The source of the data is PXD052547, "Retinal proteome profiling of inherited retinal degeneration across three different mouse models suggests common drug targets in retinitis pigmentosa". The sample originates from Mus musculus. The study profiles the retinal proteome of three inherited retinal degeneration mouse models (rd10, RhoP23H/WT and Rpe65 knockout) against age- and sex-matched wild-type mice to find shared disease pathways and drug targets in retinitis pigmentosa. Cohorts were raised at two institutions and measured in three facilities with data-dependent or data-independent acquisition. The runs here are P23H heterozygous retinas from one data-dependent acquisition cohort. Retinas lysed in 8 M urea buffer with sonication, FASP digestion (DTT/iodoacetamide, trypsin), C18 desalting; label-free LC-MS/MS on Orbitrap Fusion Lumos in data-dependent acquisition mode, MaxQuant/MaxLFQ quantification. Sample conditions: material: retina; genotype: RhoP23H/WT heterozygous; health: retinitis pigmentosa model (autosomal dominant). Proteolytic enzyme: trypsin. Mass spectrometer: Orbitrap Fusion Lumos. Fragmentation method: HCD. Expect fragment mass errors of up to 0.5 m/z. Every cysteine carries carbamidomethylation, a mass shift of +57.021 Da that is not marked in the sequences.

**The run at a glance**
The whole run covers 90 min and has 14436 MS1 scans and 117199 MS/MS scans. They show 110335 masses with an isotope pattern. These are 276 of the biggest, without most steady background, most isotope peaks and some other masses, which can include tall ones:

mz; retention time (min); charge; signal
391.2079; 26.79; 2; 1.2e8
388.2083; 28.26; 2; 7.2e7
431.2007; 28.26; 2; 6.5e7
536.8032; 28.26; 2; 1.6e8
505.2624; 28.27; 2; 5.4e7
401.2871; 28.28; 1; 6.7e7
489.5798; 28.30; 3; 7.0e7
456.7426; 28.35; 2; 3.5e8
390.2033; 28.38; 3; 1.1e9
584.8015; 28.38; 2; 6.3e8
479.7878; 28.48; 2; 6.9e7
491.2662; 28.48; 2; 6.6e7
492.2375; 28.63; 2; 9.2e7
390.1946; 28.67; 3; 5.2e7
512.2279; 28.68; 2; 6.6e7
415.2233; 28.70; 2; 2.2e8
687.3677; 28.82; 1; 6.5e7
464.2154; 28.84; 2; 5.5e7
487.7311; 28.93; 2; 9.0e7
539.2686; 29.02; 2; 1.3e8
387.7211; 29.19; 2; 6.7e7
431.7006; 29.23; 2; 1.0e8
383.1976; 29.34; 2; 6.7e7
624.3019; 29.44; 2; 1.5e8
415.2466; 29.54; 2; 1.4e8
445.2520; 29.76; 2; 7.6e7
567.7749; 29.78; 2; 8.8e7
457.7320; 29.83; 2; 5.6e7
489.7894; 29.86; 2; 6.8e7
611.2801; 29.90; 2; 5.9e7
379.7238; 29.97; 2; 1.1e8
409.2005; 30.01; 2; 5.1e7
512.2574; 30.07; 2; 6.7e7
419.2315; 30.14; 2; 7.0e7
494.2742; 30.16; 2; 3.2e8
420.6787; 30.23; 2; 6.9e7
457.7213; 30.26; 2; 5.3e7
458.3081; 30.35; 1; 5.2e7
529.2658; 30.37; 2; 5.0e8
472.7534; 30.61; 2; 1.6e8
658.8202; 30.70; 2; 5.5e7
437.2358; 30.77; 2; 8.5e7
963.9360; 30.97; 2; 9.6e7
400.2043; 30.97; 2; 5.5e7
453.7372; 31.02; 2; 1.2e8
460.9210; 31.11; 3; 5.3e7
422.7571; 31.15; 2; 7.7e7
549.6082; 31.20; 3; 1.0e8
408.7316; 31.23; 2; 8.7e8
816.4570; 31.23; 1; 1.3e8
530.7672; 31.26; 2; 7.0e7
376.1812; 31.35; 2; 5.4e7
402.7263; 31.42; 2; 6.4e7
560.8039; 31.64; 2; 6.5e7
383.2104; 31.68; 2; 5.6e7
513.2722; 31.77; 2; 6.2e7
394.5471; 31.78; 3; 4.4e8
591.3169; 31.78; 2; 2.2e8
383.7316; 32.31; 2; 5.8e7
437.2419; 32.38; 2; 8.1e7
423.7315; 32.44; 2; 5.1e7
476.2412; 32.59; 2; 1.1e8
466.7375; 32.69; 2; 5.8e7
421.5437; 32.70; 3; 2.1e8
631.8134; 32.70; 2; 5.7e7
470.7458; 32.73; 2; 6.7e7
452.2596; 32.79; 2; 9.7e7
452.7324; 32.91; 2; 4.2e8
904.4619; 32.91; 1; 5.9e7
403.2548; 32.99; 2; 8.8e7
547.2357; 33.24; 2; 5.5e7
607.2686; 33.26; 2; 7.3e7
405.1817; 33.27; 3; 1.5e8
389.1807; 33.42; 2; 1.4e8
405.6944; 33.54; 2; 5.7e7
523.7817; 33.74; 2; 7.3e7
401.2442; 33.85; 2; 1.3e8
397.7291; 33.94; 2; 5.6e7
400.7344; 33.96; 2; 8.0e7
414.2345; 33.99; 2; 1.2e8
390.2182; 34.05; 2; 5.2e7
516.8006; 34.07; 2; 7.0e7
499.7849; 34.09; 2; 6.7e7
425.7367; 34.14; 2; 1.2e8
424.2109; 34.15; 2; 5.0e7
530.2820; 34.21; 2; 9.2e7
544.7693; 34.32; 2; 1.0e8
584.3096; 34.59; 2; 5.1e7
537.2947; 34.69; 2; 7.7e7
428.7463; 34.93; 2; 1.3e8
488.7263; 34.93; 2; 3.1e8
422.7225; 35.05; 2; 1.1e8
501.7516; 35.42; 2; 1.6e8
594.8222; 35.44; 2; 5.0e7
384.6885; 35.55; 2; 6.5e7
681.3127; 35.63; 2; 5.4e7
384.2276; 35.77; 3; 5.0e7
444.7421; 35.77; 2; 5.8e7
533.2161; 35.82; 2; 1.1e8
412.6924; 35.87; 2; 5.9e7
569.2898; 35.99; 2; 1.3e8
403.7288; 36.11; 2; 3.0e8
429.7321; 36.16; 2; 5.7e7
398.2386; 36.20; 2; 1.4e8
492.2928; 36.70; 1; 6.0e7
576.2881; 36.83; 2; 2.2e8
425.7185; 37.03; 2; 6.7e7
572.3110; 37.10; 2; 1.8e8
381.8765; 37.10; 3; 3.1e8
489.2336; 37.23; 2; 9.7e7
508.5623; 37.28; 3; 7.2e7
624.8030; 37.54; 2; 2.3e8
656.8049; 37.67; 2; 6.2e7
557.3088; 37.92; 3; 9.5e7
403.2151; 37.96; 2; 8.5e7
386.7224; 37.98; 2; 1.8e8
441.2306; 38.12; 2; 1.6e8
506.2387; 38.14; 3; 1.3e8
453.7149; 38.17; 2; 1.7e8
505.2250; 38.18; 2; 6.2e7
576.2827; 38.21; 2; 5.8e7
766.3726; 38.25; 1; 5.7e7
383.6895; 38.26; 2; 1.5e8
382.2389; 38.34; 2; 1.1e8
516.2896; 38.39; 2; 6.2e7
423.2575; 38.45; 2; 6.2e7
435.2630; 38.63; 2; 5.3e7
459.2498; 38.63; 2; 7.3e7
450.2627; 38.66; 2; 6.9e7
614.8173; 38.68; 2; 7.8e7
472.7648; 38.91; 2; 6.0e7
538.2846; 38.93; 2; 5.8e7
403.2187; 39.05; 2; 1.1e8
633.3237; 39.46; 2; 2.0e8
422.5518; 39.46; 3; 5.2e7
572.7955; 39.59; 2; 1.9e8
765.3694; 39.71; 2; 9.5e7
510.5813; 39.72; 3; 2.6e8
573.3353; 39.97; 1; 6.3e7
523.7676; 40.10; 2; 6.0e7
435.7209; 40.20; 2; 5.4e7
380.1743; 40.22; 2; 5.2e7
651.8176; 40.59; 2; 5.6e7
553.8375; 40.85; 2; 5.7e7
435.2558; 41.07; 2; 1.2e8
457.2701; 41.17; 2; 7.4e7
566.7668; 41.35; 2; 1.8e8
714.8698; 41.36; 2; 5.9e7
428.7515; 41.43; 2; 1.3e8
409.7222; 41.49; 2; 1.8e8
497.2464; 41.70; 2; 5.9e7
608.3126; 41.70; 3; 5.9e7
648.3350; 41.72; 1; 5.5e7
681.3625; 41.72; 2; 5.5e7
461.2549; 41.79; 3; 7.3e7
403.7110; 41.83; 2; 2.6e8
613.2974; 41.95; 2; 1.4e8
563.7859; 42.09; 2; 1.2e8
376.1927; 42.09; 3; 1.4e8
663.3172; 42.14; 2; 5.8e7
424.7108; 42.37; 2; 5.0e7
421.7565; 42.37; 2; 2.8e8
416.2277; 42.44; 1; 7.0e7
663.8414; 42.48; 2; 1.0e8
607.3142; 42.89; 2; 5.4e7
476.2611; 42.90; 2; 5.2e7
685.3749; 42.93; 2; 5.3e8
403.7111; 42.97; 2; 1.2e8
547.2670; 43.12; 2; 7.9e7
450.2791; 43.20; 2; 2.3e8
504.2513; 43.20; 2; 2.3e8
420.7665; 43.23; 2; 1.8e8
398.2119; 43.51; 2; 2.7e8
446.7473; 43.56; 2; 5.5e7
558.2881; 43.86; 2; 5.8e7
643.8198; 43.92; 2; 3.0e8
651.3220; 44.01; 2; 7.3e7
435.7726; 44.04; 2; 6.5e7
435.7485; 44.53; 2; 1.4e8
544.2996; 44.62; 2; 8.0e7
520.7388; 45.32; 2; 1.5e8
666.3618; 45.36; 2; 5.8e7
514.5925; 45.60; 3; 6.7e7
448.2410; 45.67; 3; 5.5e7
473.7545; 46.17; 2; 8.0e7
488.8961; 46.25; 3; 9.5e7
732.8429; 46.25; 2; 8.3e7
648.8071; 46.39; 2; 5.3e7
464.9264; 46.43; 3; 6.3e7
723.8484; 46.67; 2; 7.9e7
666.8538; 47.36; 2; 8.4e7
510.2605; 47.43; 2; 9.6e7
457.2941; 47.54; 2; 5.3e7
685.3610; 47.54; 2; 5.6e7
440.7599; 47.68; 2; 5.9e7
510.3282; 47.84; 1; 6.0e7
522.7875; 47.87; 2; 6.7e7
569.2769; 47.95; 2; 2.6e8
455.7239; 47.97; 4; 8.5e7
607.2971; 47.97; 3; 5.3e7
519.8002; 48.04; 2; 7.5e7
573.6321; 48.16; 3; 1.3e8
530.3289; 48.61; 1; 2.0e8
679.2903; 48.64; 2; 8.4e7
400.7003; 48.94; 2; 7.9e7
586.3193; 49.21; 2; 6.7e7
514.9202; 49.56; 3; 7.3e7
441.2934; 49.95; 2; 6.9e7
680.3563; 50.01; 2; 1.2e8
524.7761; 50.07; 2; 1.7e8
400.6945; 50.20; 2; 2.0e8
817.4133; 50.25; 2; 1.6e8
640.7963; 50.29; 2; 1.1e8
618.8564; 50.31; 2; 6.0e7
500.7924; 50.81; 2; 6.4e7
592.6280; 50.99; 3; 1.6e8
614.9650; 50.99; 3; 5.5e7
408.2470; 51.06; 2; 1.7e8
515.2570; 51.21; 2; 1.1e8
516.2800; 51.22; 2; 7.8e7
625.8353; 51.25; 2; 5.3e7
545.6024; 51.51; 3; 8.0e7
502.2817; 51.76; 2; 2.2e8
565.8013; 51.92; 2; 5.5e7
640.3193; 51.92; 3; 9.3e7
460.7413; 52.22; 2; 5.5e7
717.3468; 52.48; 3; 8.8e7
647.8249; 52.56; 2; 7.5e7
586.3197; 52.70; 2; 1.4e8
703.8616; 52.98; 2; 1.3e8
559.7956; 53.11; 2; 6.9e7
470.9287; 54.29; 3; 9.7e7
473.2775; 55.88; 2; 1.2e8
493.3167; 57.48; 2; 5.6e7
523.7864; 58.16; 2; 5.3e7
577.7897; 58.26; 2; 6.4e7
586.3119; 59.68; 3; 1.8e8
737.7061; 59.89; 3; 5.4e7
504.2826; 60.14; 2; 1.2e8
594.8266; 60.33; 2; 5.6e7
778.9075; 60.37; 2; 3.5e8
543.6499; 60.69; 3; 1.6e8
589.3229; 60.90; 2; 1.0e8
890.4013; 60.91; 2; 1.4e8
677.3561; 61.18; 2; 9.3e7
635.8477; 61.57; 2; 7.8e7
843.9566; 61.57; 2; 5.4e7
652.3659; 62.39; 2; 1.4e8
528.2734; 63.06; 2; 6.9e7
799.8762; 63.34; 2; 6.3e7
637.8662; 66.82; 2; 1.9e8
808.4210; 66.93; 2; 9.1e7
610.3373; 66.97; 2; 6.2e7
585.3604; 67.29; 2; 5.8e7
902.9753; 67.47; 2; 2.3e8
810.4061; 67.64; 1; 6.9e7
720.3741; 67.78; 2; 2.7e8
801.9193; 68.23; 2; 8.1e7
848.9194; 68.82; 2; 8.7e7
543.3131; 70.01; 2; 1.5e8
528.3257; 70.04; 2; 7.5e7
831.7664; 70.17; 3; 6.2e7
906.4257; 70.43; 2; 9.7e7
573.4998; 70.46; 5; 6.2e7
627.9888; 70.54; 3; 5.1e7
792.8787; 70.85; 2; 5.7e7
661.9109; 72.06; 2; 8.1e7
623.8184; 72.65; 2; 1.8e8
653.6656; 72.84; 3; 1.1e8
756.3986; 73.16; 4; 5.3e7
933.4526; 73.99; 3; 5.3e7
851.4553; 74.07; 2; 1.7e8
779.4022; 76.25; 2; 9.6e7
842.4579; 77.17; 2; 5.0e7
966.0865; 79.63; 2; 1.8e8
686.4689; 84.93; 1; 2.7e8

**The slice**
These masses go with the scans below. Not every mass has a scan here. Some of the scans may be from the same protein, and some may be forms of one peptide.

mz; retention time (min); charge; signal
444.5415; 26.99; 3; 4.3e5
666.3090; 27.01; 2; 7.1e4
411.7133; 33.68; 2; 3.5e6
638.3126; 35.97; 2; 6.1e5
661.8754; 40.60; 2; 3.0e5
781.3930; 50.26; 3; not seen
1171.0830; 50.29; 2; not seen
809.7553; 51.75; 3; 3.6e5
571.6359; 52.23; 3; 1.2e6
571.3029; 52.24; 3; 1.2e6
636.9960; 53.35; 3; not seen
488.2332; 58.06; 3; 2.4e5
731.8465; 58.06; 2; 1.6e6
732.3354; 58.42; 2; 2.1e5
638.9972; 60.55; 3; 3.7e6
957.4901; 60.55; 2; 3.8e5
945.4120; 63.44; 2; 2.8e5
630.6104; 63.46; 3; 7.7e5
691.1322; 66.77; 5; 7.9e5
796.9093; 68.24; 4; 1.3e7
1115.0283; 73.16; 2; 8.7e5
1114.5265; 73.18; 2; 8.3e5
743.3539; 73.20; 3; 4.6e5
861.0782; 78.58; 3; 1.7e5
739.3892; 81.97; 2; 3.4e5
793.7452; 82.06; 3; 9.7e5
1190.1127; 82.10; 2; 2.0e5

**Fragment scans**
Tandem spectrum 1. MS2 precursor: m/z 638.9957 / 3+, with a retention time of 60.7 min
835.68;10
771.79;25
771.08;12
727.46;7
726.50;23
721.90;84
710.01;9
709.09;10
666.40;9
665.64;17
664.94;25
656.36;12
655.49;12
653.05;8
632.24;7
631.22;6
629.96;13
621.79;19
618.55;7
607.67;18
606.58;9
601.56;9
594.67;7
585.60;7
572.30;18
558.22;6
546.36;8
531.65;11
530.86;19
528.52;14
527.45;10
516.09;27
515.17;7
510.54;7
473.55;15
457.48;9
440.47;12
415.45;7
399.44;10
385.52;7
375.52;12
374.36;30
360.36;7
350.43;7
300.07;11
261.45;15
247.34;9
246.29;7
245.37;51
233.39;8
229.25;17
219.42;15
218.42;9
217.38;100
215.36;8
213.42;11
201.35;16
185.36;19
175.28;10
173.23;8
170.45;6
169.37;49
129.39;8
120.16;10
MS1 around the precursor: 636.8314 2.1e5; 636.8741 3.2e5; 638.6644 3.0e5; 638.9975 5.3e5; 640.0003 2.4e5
Rank 1: IMEVIDAITTTAQSHQR picked at isotope +1
Posterior probability: 60%
Alternatives: IMEVIDAITTTAQ[Deamidated]SHQR (20%)
Deamidation and a 13C precursor both add about 1 Da.
Peak labels (best match): 217.38 a2 | 245.37 b2 | 374.36 b3 | 664.94 y12²⁺ | 726.50 y6 | 607.67 y11²⁺ | 572.30 y10²⁺ | 473.55 b4 | 771.08 y14²⁺ | 440.47 y3 | 655.49 y5 | 835.68 y15²⁺ | 175.28 y1 | 527.45 y4 | 727.46 y6 iso1 | 510.54 y4-NH3

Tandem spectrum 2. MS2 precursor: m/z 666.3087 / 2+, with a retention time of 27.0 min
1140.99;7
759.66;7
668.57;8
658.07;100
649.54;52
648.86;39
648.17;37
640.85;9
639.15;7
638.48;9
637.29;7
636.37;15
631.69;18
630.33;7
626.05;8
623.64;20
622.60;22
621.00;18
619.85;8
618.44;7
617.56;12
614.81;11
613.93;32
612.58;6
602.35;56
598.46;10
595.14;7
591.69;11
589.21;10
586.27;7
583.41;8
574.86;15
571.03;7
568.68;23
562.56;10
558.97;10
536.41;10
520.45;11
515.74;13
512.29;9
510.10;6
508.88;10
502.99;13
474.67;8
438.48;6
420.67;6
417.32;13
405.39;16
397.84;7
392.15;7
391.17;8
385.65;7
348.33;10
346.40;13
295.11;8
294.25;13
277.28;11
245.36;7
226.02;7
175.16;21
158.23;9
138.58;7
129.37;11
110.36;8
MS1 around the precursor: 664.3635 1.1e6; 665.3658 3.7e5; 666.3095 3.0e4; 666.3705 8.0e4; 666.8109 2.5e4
Rank 1: HREEAYENQR
Posterior probability: 95%
Alternatives: none found
Peak labels: 175.16 y1 | 405.39 b3-H2O | 417.32 y3 | 294.25 b2 | 346.40 y5-H2O²⁺ | 277.28 b2-NH3 | 158.23 y1-NH3

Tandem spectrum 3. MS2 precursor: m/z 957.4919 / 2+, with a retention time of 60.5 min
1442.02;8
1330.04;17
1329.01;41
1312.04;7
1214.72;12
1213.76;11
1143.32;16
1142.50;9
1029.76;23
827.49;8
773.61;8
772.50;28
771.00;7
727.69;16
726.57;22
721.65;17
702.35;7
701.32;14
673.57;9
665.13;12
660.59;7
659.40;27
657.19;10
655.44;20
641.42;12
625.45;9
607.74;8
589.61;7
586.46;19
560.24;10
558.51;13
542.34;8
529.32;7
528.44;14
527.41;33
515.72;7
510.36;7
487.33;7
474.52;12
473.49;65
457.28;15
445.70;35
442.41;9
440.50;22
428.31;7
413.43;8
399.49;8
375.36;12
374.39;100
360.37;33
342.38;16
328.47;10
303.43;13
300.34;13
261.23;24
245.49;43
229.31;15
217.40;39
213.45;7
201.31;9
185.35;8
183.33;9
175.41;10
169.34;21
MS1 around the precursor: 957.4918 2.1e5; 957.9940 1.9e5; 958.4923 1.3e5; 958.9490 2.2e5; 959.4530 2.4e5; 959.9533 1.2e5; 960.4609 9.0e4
Rank 1: IMEVIDAITTTAQSHQR
Posterior probability: 99%
Alternatives: none found
Peak labels: 374.39 b3 | 473.49 b4 | 245.49 b2 | 1329.01 y12 | 217.40 a2 | 527.41 y4 | 772.50 b7 | 1029.76 y9 | 726.57 y6 | 440.50 y3 | 655.44 y5 | 586.46 b5 | 721.65 y13²⁺ | 1330.04 y12 iso1 | 528.44 y4 iso1 | 701.32 b6 | 303.43 y2 | 558.51 a5 | 375.36 b3 iso1 | 474.52 b4 iso1 | 665.13 y12²⁺ | 1213.76 y11 | 175.41 y1 | 673.57 a6 | 773.61 b7 iso1 | 1442.02 y13 | 827.49 y7 | 607.74 y11²⁺ | 702.35 b6 iso1 | 510.36 y4-NH3 | 515.72 y9²⁺ | 771.00 y14²⁺

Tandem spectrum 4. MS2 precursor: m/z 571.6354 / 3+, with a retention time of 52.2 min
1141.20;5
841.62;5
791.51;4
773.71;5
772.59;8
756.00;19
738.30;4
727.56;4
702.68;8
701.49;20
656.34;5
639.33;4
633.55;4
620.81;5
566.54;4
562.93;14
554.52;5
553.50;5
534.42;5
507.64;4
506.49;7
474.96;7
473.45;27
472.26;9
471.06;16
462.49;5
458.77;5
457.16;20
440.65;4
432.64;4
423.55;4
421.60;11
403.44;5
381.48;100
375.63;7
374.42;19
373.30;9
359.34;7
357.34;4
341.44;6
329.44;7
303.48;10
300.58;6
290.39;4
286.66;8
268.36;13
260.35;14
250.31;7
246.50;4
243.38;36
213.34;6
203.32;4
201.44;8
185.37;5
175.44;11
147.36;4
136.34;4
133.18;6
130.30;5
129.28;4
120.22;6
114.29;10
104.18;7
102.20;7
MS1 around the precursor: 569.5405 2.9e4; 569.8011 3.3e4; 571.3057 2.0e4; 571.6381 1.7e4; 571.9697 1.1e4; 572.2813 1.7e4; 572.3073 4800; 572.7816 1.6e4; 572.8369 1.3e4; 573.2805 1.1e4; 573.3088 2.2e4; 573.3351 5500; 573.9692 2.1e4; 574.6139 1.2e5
Rank 1: MAGVRPDN[Deamidated]VAEVVAGAR
Posterior probability: 75%
Alternatives: MAGVRPDNVAEVVAGAR picked at isotope +1 (5%)
Deamidation and a 13C precursor both add about 1 Da.
Peak labels (best match): 381.48 b11³⁺ | 473.45 y5 | 701.49 y7 | 756.00 y15²⁺ | 374.42 y4 | 260.35 b3 | 175.44 y1 | 421.60 b8²⁺ | 303.48 y3 | 772.59 y8 | 702.68 y7 iso1 | 359.34 b4 | 773.71 y8 iso1 | 791.51 y16²⁺ | 203.32 b2 | 246.50 y2 | 357.34 y4-NH3

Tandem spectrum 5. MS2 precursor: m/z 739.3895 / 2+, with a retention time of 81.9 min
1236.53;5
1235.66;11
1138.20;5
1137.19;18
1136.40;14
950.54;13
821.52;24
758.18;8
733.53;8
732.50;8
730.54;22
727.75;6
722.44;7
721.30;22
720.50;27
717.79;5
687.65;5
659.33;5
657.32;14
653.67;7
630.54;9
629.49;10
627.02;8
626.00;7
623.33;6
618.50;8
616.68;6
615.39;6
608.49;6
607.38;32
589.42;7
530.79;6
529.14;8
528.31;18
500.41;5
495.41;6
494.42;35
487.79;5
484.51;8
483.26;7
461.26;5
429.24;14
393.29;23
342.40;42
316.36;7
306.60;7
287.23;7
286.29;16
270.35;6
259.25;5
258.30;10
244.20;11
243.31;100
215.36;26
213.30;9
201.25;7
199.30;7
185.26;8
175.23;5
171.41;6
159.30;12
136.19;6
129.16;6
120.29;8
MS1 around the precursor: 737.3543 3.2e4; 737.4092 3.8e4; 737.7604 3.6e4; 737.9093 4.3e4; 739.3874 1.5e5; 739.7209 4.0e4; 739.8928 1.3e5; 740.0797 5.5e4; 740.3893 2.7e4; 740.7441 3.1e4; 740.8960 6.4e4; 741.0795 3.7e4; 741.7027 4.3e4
Rank 1: LEVWETLLTSMR
Posterior probability: 99%
Alternatives: none found
Peak labels: 243.31 b2 | 342.40 b3 | 494.42 y4 | 607.38 y5 | 720.50 y6 | 821.52 y7 | 393.29 y3 | 730.54 prec-H2O²⁺ | 528.31 b4 | 657.32 b5 | 950.54 y8 | 159.30 immonium W | 1235.66 y10 | 629.49 a5 | 529.14 b4 iso1 | 618.50 y10²⁺ | 589.42 y5-H2O | 608.49 y5 iso1 | 495.41 y4 iso1 | 1236.53 y10 iso1 | 175.23 y1 | 500.41 a4

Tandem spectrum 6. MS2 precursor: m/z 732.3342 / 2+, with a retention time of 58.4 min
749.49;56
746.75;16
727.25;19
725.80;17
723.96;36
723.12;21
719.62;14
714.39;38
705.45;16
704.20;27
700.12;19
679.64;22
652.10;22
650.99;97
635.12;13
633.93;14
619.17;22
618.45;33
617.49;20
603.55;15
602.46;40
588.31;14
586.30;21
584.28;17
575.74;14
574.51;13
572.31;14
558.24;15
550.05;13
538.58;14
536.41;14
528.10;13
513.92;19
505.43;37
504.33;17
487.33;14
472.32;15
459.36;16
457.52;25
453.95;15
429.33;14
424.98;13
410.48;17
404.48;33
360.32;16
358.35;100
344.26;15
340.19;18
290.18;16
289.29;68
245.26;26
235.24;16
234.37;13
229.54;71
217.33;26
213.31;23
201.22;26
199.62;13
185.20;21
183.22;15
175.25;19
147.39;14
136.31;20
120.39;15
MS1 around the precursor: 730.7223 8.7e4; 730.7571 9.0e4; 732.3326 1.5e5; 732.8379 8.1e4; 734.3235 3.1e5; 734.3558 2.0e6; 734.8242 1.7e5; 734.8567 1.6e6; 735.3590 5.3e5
Rank 1: IDEVEEMLTN[Deamidated]NR
Posterior probability: 75%
Alternatives: IDEVEEMLTNN[Deamidated]R (25%)
Localization is not certain.
Peak labels (best match): 358.35 b3 | 289.29 y2 | 749.49 y6 | 505.43 y4 | 618.45 y5 | 404.48 y3 | 201.22 a2 | 457.52 b4 | 586.30 b5 | 175.25 y1

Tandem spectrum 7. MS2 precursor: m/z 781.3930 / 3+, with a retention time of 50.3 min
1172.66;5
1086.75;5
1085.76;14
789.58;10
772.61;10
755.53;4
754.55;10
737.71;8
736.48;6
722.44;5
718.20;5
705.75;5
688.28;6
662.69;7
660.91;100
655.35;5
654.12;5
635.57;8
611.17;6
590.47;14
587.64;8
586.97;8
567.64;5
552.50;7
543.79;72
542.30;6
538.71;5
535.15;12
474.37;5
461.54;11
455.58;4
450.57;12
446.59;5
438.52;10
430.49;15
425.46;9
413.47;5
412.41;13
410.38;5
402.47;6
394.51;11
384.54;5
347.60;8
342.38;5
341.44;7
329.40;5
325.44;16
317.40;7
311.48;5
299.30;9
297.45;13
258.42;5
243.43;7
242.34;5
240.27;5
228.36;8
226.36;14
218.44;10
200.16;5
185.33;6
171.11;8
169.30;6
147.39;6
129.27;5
Rank 1: LGSTAPQVLNTSSPAQQAENEAK picked at isotope +1
Posterior probability: 85%
Alternatives: none found
Peak labels: 430.49 b5 | 590.47 y5 | 1085.76 y10 | 412.41 b5-H2O | 461.54 y4 | 772.61 y7-NH3 | 754.55 b8 | 218.44 y2 | 789.58 y7 | 737.71 b8-NH3 or y14²⁺ | 586.97 y11²⁺ | 341.44 b4-H2O | 147.39 y1 | 329.40 y3-H2O | 129.27 y1-H2O | 258.42 b3 | 1086.75 y10 iso1 | 240.27 b3-H2O | 1172.66 y11 | 755.53 b8 iso1

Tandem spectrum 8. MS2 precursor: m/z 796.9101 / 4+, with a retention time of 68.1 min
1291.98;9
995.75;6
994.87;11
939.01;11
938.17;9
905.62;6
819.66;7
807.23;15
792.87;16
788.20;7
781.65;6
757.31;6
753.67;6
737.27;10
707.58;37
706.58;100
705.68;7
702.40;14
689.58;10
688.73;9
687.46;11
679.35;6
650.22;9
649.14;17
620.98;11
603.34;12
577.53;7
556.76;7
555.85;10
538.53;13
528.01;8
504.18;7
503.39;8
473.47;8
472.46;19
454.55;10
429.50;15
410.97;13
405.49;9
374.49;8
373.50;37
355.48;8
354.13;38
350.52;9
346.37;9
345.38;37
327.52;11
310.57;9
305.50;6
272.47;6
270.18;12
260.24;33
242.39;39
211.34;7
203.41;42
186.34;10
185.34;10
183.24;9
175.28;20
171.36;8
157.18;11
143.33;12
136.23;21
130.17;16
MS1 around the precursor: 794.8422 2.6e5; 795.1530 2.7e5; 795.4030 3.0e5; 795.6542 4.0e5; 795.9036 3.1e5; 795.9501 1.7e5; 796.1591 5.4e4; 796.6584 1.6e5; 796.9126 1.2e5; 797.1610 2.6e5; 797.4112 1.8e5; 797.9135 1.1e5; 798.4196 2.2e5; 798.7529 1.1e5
Rank 1: TTGIVMDSGDGVTHTVPIYEGYALPHAILR picked at isotope +1
Posterior probability: 70%
Alternatives: none found
Peak labels: 706.58 y6 | 203.41 b2 | 354.13 y6²⁺ | 345.38 a4 | 707.58 y6 iso1 | 373.50 b4 | 260.24 b3 | 136.23 immonium Y | 175.28 y1 | 472.46 y4 or b5 | 807.23 y14²⁺ | 603.34 b6 | 157.18 y1-H2O | 994.87 y28³⁺ | 454.55 y4-H2O or b5-H2O | 737.27 b15²⁺ | 689.58 y6-NH3 | 938.17 y26³⁺ | 374.49 b4 iso1 | 355.48 b4-H2O | 819.66 y7 | 305.50 y5²⁺

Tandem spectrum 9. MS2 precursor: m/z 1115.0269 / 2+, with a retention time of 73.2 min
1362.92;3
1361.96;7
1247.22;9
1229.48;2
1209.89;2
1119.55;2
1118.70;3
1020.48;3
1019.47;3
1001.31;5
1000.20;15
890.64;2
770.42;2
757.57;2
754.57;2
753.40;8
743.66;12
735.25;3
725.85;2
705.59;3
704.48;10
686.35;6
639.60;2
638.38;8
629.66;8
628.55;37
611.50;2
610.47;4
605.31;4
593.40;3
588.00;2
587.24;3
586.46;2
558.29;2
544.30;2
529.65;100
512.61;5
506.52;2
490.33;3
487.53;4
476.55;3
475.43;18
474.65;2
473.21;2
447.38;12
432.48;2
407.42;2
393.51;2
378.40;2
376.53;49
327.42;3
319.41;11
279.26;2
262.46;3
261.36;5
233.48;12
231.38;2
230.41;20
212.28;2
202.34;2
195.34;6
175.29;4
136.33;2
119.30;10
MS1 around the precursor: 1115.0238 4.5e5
Rank 1: TQPYDVYDQVEFDVPIGSR picked at isotope +1
Posterior probability: 85%
Alternatives: none found
Peak labels: 529.65 y5 | 628.55 y6 | 230.41 b2 | 1000.20 y17²⁺ | 743.66 y7 | 319.41 y3 | 704.48 b6 | 629.66 y6 iso1 | 1361.96 y12 | 686.35 b6-H2O | 512.61 y5-NH3 | 610.47 y6-H2O | 605.31 b5 | 175.29 y1 | 1362.92 y12 iso1 | 327.42 b3 | 705.59 b6 iso1 | 490.33 b4 | 1118.70 y10 | 1209.89 b10 | 202.34 a2 | 890.64 y8 | 212.28 b2-H2O | 1119.55 y10 iso1 | 136.33 immonium Y | 432.48 y4

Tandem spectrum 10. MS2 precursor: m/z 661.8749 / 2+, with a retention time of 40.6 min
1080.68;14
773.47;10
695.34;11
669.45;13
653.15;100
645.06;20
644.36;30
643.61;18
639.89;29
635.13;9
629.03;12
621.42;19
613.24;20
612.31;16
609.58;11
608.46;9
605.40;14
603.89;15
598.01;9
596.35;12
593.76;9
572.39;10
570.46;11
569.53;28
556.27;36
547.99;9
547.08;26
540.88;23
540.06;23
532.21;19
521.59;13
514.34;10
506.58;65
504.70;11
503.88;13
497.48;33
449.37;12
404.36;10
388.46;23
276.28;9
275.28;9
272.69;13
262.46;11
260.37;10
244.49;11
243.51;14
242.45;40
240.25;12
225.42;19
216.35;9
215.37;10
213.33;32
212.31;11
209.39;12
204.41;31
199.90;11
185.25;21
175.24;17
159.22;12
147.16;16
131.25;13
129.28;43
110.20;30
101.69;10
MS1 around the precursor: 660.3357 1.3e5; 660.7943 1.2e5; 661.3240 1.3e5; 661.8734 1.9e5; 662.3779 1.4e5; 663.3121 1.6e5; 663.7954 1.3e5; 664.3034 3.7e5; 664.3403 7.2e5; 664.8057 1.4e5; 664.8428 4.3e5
Rank 1: no confident match

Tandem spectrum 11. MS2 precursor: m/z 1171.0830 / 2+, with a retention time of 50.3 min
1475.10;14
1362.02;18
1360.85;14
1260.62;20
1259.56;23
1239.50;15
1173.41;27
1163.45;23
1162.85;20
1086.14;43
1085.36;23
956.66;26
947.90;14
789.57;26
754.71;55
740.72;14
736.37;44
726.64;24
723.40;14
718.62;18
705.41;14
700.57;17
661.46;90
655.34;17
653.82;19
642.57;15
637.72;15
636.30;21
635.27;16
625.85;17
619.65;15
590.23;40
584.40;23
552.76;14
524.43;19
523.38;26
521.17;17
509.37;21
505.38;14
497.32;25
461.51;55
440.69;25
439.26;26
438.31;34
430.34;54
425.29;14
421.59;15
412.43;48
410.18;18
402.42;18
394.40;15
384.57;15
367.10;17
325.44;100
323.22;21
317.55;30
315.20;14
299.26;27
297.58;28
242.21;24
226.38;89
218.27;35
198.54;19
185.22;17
Rank 1: LGSTAPQVLNTSSPAQQAENEAK
Posterior probability: 99%
Alternatives: none found
Peak labels: 661.46 y6 | 461.51 y4 | 754.71 b8 | 430.34 b5 | 412.43 b5-H2O | 736.37 b8-H2O | 1086.14 y21²⁺ | 590.23 y5 | 218.27 y2 | 956.66 y18²⁺ | 789.57 y7 | 726.64 a8 | 1259.56 y12 | 509.37 b6-H2O | 1260.62 y12 iso1 | 402.42 a5 | 655.34 b7 | 1360.85 y13

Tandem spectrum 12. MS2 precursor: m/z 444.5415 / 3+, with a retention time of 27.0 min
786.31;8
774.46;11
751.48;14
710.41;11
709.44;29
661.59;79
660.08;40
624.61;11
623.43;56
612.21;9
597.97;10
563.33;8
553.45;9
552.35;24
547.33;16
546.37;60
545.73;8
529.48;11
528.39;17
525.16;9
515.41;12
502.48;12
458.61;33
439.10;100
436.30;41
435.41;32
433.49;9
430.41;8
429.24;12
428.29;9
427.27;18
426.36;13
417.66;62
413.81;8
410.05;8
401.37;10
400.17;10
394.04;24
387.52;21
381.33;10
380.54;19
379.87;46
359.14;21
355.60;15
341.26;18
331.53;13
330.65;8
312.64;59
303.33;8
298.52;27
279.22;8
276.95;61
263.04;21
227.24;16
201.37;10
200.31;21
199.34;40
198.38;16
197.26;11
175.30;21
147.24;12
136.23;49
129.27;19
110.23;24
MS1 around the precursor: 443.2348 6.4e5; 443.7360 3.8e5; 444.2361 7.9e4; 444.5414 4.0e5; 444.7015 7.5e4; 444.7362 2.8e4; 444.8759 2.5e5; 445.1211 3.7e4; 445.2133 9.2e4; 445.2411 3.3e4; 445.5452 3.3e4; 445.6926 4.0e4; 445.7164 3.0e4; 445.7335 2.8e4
Rank 1: HREEAYENQR
Posterior probability: 99%
Alternatives: none found
Peak labels: 276.95 b4²⁺ | 546.37 y4 | 312.64 b5²⁺ | 623.43 b5 | 136.23 immonium Y | 458.61 b7²⁺ | 709.44 y5 | 394.04 b6²⁺ | 552.35 b4 | 110.23 immonium H | 175.30 y1 | 528.39 y4-H2O | 547.33 y4 iso1 | 515.41 b8²⁺ | 710.41 y5 iso1 | 624.61 b5 iso1 | 597.97 y9²⁺ | 553.45 b4 iso1 | 303.33 y2 | 786.31 b6

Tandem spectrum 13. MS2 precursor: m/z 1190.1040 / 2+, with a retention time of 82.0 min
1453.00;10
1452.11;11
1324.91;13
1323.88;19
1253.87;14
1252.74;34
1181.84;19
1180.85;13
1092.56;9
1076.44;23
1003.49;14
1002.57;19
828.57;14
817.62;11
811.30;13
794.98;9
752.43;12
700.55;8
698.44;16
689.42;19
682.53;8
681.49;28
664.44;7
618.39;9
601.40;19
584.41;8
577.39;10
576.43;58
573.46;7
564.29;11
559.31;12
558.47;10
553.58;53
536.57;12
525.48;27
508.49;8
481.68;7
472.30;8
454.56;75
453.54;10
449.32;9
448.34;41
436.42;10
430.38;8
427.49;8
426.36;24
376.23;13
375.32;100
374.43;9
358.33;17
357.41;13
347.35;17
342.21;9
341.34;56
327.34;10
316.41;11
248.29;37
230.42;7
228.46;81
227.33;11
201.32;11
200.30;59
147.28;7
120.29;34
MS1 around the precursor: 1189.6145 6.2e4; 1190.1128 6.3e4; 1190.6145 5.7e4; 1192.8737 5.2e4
Rank 1: NLFPENLVQ[Deamidated]ACFQQIQTVTK
Posterior probability: 85%
Alternatives: NLFPENLVQACFQQIQTVTK picked at isotope +1 (10%)
Peak labels (best match): 375.32 b3 | 200.30 a2 | 576.43 y5 | 448.34 y4 | 248.29 y2 | 1252.74 y10 | 120.29 immonium F | 1323.88 y11 | 689.42 y6 | 601.40 b5 | 347.35 y3 or a3 | 358.33 b3-NH3 | 698.44 b6-NH3 | 1253.87 y10 iso1 | 828.57 b7 | 376.23 b3 iso1 | 1324.91 y11 iso1 | 357.41 b3-H2O | 817.62 y7 | 558.47 y5-H2O | 577.39 y5 iso1 | 1092.56 y9 | 449.32 y4 iso1 | 472.30 b4 | 430.38 y4-H2O | 584.41 b5-NH3 | 573.46 a5 | 147.28 y1 | 230.42 y2-H2O

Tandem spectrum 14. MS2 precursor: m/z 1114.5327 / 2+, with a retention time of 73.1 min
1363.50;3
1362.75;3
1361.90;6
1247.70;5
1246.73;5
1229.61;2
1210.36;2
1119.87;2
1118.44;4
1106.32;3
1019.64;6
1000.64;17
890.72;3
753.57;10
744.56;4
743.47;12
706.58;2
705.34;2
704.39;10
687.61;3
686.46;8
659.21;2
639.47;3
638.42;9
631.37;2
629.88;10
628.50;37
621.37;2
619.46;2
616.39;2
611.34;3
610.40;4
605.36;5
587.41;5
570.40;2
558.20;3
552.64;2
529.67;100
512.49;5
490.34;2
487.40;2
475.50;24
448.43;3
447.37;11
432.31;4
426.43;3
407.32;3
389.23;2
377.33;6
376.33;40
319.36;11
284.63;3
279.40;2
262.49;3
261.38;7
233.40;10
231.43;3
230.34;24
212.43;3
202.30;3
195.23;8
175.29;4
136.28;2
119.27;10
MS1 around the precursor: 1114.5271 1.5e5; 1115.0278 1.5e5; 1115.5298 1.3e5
Rank 1: TQPYDVYDQVEFDVPIGSR
Posterior probability: 99%
Alternatives: none found
Peak labels: 628.50 y6 | 230.34 b2 | 743.47 y7 | 319.36 y3 | 704.39 b6 | 686.46 b6-H2O | 1019.64 y9 | 1361.90 y12 | 512.49 y5-NH3 | 587.41 b5-H2O | 1246.73 y11 | 605.36 b5 | 610.40 y6-H2O | 175.29 y1 | 744.56 y7 iso1 | 432.31 y4 | 687.61 b6-H2O iso1 | 890.72 y8 | 202.30 a2 | 1362.75 y12 iso1 | 490.34 b4 | 705.34 b6 iso1 | 136.28 immonium Y

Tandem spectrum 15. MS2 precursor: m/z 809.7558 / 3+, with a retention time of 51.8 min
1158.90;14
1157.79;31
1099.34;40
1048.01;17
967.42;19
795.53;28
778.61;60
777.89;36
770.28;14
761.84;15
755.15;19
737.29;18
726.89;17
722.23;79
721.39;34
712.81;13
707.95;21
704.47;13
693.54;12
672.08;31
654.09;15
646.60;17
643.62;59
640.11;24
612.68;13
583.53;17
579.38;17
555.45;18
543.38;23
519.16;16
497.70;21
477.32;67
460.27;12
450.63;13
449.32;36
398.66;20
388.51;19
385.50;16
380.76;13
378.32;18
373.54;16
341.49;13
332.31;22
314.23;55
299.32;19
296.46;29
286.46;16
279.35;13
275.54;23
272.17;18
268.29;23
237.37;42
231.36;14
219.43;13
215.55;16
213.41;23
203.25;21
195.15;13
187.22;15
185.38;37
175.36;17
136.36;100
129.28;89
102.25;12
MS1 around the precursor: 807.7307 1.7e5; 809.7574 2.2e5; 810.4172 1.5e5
Rank 1: ETTYYDVLGVKPNATQEELKK picked at isotope +1
Posterior probability: 90%
Alternatives: none found
Peak labels: 136.36 immonium Y | 129.28 y1-H2O | 477.32 b4-H2O | 643.62 y11²⁺ | 314.23 b3-H2O | 777.89 y14²⁺ | 721.39 y13²⁺ | 1157.79 y10 | 275.54 y2 | 332.31 b3 | 203.25 a2 | 388.51 y3 | 579.38 y10²⁺ | 646.60 y5 | 1158.90 y10 iso1 | 231.36 b2 | 102.25 a1

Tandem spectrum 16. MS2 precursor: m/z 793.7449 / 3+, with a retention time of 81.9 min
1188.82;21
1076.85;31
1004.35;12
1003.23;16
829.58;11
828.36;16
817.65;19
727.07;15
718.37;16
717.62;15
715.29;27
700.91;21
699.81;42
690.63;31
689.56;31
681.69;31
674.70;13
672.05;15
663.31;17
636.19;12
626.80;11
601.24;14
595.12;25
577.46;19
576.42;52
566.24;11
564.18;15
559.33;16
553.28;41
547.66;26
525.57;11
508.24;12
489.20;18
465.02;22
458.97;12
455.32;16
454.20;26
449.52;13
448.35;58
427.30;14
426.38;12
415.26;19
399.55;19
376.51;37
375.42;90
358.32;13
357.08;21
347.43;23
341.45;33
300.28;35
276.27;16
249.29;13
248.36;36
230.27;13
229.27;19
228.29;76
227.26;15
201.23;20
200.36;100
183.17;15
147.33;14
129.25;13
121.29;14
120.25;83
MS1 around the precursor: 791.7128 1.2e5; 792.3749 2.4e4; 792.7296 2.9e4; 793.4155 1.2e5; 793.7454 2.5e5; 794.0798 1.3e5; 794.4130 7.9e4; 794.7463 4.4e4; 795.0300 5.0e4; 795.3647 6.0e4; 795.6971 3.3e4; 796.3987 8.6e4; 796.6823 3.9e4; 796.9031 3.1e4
Rank 1: NLFPENLVQACFQQIQTVTK picked at isotope +1
Posterior probability: 85%
Alternatives: none found
Peak labels: 200.36 a2 | 375.42 b3 | 120.25 immonium F | 228.29 b2 | 448.35 y4 | 576.42 y5 | 248.36 y2 | 689.56 y6 | 715.29 b6 | 347.43 y3 | 577.46 y5 iso1 | 817.65 y7 | 828.36 b7 | 564.18 b10²⁺ | 717.62 b12²⁺ or y12-H2O²⁺ | 147.33 y1 | 601.24 b5 | 449.52 y4 iso1 | 129.25 y1-H2O | 626.80 y10²⁺

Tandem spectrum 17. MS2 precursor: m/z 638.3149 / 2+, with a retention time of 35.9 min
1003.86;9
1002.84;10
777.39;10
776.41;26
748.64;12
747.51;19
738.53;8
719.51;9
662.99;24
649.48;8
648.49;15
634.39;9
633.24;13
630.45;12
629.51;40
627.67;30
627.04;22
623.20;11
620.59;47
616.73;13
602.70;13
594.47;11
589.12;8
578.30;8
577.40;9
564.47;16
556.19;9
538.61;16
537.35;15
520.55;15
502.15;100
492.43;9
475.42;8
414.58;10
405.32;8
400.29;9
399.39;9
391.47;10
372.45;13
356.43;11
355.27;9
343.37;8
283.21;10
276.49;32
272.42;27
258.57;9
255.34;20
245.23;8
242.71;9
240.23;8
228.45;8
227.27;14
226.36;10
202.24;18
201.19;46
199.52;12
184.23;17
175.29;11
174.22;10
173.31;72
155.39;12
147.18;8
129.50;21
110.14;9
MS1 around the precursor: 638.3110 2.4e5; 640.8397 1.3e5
Rank 1: TVAEQNLEDTR
Posterior probability: 90%
Alternatives: GGSAPEGAAYAAPR picked at isotope +1 (5%)
The fragments do not clearly separate these candidates.
Peak labels (best match): 173.31 a2 | 201.19 b2 | 629.51 prec-H2O²⁺ | 276.49 y2 | 272.42 b3 | 747.51 y6 | 538.61 y9²⁺ | 520.55 y4 | 748.64 y6 iso1 | 175.29 y1 | 391.47 y3 | 738.53 b7-H2O

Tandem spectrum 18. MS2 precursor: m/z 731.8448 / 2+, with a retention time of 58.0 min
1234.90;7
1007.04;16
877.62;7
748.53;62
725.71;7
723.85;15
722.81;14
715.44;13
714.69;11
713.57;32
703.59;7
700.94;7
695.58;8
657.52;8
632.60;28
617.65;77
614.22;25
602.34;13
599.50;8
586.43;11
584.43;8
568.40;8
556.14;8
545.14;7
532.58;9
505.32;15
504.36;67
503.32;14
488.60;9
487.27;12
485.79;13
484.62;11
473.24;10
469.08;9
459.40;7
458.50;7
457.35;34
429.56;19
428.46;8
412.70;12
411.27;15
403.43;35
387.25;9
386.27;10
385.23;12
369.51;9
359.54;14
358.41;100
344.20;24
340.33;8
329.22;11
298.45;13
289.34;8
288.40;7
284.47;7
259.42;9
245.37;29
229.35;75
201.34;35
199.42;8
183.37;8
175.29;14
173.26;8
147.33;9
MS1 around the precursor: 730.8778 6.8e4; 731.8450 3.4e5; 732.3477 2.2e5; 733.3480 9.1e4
Rank 1: IDEVEEMLTNNR
Posterior probability: 99%
Alternatives: none found
Peak labels: 358.41 b3 | 617.65 y5 or y10²⁺ | 229.35 b2 | 504.36 y4 | 748.53 y6 | 403.43 y3 | 201.34 a2 | 457.35 b4 | 505.32 y4 iso1 | 359.54 b3 iso1 | 722.81 prec-H2O²⁺ | 175.29 y1 | 715.44 b6 | 586.43 b5 | 340.33 b3-H2O | 289.34 y2 | 599.50 y5-H2O | 568.40 b5-H2O | 1234.90 y10 | 458.50 b4 iso1 | 877.62 y7

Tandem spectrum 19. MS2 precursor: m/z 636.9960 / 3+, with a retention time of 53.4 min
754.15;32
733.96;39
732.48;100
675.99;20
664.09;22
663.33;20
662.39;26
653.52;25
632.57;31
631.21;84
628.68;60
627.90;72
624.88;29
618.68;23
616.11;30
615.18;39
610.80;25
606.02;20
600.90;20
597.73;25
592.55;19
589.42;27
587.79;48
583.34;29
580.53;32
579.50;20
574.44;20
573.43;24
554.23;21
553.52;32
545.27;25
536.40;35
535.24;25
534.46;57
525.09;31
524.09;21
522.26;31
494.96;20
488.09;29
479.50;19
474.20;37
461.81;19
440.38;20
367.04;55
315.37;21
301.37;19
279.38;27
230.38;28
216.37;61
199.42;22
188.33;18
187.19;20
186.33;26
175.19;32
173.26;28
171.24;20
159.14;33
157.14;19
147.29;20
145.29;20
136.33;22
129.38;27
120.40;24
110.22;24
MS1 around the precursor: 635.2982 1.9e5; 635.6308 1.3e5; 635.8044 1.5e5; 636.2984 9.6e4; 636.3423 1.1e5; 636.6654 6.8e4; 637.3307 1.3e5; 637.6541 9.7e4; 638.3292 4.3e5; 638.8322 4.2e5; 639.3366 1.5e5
Rank 1: TNVLGHLQQGGAPTPFDR picked at isotope +1
Posterior probability: 85%
Alternatives: none found
Peak labels: 732.48 y6 | 216.37 b2 | 534.46 y4 | 367.04 y6²⁺ | 175.19 y1 | 553.52 b11²⁺ | 525.09 b10²⁺ | 110.22 immonium H | 315.37 b3

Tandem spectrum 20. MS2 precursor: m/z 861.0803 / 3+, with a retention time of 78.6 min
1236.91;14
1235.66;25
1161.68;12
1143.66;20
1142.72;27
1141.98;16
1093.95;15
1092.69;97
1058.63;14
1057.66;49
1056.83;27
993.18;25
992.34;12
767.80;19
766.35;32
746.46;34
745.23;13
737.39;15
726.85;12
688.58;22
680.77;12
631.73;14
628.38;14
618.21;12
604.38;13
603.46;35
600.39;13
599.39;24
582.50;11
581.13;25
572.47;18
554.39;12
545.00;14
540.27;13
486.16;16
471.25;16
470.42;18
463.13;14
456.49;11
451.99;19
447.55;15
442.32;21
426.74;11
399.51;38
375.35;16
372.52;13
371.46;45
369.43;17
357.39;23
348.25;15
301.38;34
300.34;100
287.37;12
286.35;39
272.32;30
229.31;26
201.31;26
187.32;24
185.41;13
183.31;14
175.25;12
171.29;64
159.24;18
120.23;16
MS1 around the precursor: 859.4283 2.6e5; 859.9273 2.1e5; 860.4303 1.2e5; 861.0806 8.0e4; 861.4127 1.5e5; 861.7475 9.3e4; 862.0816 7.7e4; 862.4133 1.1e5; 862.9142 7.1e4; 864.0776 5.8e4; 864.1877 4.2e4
Rank 1: LGEVAEFWCDTIHTGVYPMLSR
Posterior probability: 99%
Alternatives: none found
Peak labels: 300.34 b3 | 171.29 b2 | 399.51 b4 | 603.46 y5 | 746.46 b7 | 766.35 y6 | 272.32 a3 | 1056.83 y17²⁺ | 1142.72 y10-H2O | 581.13 y10²⁺ | 599.39 b6 | 357.39 y3-H2O | 1143.66 y10-H2O iso1 | 159.24 immonium W | 470.42 b5 | 375.35 y3 | 120.23 immonium F | 1141.98 y19²⁺ | 604.38 y5 iso1 | 175.25 y1 | 992.34 y16²⁺

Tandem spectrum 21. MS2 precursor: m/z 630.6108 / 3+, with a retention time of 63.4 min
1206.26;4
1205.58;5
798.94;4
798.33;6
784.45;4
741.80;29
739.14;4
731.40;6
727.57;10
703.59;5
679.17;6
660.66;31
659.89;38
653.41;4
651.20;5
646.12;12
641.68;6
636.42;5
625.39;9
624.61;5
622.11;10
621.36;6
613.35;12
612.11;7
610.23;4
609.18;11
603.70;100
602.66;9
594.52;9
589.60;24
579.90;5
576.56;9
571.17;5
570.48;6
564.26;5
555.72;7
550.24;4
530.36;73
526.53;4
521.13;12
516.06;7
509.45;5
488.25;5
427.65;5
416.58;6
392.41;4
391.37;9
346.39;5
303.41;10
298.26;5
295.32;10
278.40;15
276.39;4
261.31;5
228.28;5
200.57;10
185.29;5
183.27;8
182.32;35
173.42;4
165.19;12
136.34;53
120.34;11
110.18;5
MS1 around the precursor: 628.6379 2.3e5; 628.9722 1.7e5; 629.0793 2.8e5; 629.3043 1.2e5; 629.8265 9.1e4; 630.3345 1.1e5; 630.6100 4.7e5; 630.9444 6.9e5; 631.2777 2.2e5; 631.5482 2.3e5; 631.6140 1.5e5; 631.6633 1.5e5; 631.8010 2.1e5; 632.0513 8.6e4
Rank 1: CHEHYTTEFLYNLY
Posterior probability: 99%
Alternatives: none found
Peak labels: 603.70 b9²⁺ | 136.34 immonium Y | 659.89 b10²⁺ | 182.32 y1 | 741.80 b11²⁺ | 521.13 b8-H2O²⁺ | 120.34 immonium F | 295.32 y2 | 727.57 b5 | 594.52 b9-H2O²⁺ | 391.37 y3-H2O | 298.26 b2 | 564.26 b4 | 110.18 immonium H | 1205.58 b9

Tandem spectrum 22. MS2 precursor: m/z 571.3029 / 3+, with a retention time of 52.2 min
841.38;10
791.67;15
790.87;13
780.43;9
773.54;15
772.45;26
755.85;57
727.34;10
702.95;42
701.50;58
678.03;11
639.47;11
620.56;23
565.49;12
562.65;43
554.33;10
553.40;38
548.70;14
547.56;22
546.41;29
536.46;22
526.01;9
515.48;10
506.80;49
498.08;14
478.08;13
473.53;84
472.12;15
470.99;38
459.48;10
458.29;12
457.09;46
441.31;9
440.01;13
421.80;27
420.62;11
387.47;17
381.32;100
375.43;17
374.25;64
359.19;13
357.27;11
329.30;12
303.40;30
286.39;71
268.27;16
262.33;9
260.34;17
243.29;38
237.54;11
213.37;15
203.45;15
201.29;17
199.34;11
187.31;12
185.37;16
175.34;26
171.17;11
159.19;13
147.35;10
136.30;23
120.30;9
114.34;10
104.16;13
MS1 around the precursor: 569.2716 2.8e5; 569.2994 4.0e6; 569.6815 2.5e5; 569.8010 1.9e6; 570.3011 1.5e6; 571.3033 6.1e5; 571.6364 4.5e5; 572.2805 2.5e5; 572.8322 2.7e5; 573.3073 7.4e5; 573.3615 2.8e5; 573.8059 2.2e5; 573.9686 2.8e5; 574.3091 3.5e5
Rank 1: MAGVRPDNVAEVVAGAR
Posterior probability: 99%
Alternatives: none found
Peak labels: 473.53 y5 | 374.25 y4 | 701.50 y7 | 755.85 y15²⁺ | 470.99 b9²⁺ | 303.40 y3 | 175.34 y1 | 772.45 y8 | 620.56 b12²⁺ | 260.34 b3 | 375.43 y4 iso1 | 203.45 b2 | 773.54 y8 iso1 | 104.16 immonium M | 237.54 y5²⁺ | 515.48 b5 | 727.34 y14²⁺

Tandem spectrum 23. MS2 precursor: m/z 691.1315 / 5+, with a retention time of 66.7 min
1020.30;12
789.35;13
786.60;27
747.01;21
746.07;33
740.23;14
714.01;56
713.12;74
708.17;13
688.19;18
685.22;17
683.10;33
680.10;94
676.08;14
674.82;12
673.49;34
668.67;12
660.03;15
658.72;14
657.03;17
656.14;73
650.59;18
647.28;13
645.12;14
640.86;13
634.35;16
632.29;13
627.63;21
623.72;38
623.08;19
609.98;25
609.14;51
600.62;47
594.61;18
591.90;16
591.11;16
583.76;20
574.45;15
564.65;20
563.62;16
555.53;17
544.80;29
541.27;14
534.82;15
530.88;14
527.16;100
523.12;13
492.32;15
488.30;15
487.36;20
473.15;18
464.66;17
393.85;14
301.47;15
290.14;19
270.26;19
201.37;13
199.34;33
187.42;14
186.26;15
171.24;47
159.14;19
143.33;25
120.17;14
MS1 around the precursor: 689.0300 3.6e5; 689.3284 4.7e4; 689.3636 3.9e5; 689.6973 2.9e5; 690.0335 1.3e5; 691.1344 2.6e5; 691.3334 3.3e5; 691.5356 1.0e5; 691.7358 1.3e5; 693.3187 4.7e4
Rank 1: ANEFHDVN[Deamidated]CEVVAVSVDSHFSHLAWINTPR
Posterior probability: 40%
Alternatives: ANEFHDVNCEVVAVSVDSHFSHLAWINTPR picked at isotope +1 (15%); AN[Deamidated]EFHDVNCEVVAVSVDSHFSHLAWINTPR (10%)
Peak labels (best match): 680.10 y18³⁺ | 713.12 y19³⁺ | 656.14 y17³⁺ | 609.14 b10²⁺ | 600.62 y5 | 746.07 y20³⁺ | 544.80 b9²⁺ | 786.60 y6 | 487.36 y4 | 159.14 immonium W | 186.26 b2 | 393.85 y6²⁺ | 120.17 immonium F

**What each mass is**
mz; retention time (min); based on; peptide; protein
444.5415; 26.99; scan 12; HREEAYENQR; Tecpr1
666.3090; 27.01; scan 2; HREEAYENQR; Tecpr1
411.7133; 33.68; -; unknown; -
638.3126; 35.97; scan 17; TVAEQNLEDTR; Golga1
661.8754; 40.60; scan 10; unknown; -
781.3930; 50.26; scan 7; LGSTAPQVLNTSSPAQQAENEAK picked at isotope +1; Nsfl1c
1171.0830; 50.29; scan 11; LGSTAPQVLNTSSPAQQAENEAK; Nsfl1c
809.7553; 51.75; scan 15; ETTYYDVLGVKPNATQEELKK picked at isotope +1; Dnaja1
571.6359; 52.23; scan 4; MAGVRPDN[Deamidated]VAEVVAGAR (uncertain); Kbtbd11, if the peptide is right
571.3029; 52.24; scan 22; MAGVRPDNVAEVVAGAR; Kbtbd11
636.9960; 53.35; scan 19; TNVLGHLQQGGAPTPFDR picked at isotope +1; Pfkl
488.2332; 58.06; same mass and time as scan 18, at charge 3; IDEVEEMLTNNR; Ndufs2
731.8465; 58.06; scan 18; IDEVEEMLTNNR; Ndufs2
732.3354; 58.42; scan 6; IDEVEEMLTN[Deamidated]NR (site uncertain); Ndufs2
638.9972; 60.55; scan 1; IMEVIDAITTTAQSHQR picked at isotope +1 (uncertain); Pfkl, if the peptide is right
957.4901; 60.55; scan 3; IMEVIDAITTTAQSHQR; Pfkl
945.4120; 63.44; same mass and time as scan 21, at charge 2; CHEHYTTEFLYNLY; Pfkl
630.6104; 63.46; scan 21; CHEHYTTEFLYNLY; Pfkl
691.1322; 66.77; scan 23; ANEFHDVN[Deamidated]CEVVAVSVDSHFSHLAWINTPR (only a guess); Prdx3, if the peptide is right
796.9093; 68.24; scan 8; TTGIVMDSGDGVTHTVPIYEGYALPHAILR picked at isotope +1 (uncertain); Actb (or a close relative), if the peptide is right
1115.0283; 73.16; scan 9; TQPYDVYDQVEFDVPIGSR picked at isotope +1; Ndufs2
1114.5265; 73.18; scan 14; TQPYDVYDQVEFDVPIGSR; Ndufs2
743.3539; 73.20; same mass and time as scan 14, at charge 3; TQPYDVYDQVEFDVPIGSR; Ndufs2
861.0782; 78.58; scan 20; LGEVAEFWCDTIHTGVYPMLSR; Aipl1
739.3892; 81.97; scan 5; LEVWETLLTSMR; Aipl1
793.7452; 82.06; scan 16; NLFPENLVQACFQQIQTVTK picked at isotope +1; Slc1a2
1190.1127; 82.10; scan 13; NLFPENLVQ[Deamidated]ACFQQIQTVTK (modification uncertain); Slc1a2

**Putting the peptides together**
- Scans 3, 19 and 21: 3 peptides of ATP-dependent 6-phosphofructokinase, liver type (Pfkl, P12382). These scans cover residues 185-201, 630-643 and 655-672 of its 780 residues. Scan 1 may belong here too.
- Scans 5 and 20: 2 peptides of Aryl-hydrocarbon-interacting protein-like 1 (Aipl1, Q924K1). These scans cover residues 69-102 of its 328 residues.
- Scans 6, 9, 14 and 18: 2 peptides of NADH dehydrogenase [ubiquinone] iron-sulfur protein 2, mitochondrial (Ndufs2, Q91WD5). These scans cover residues 255-266 and 305-323 of its 463 residues.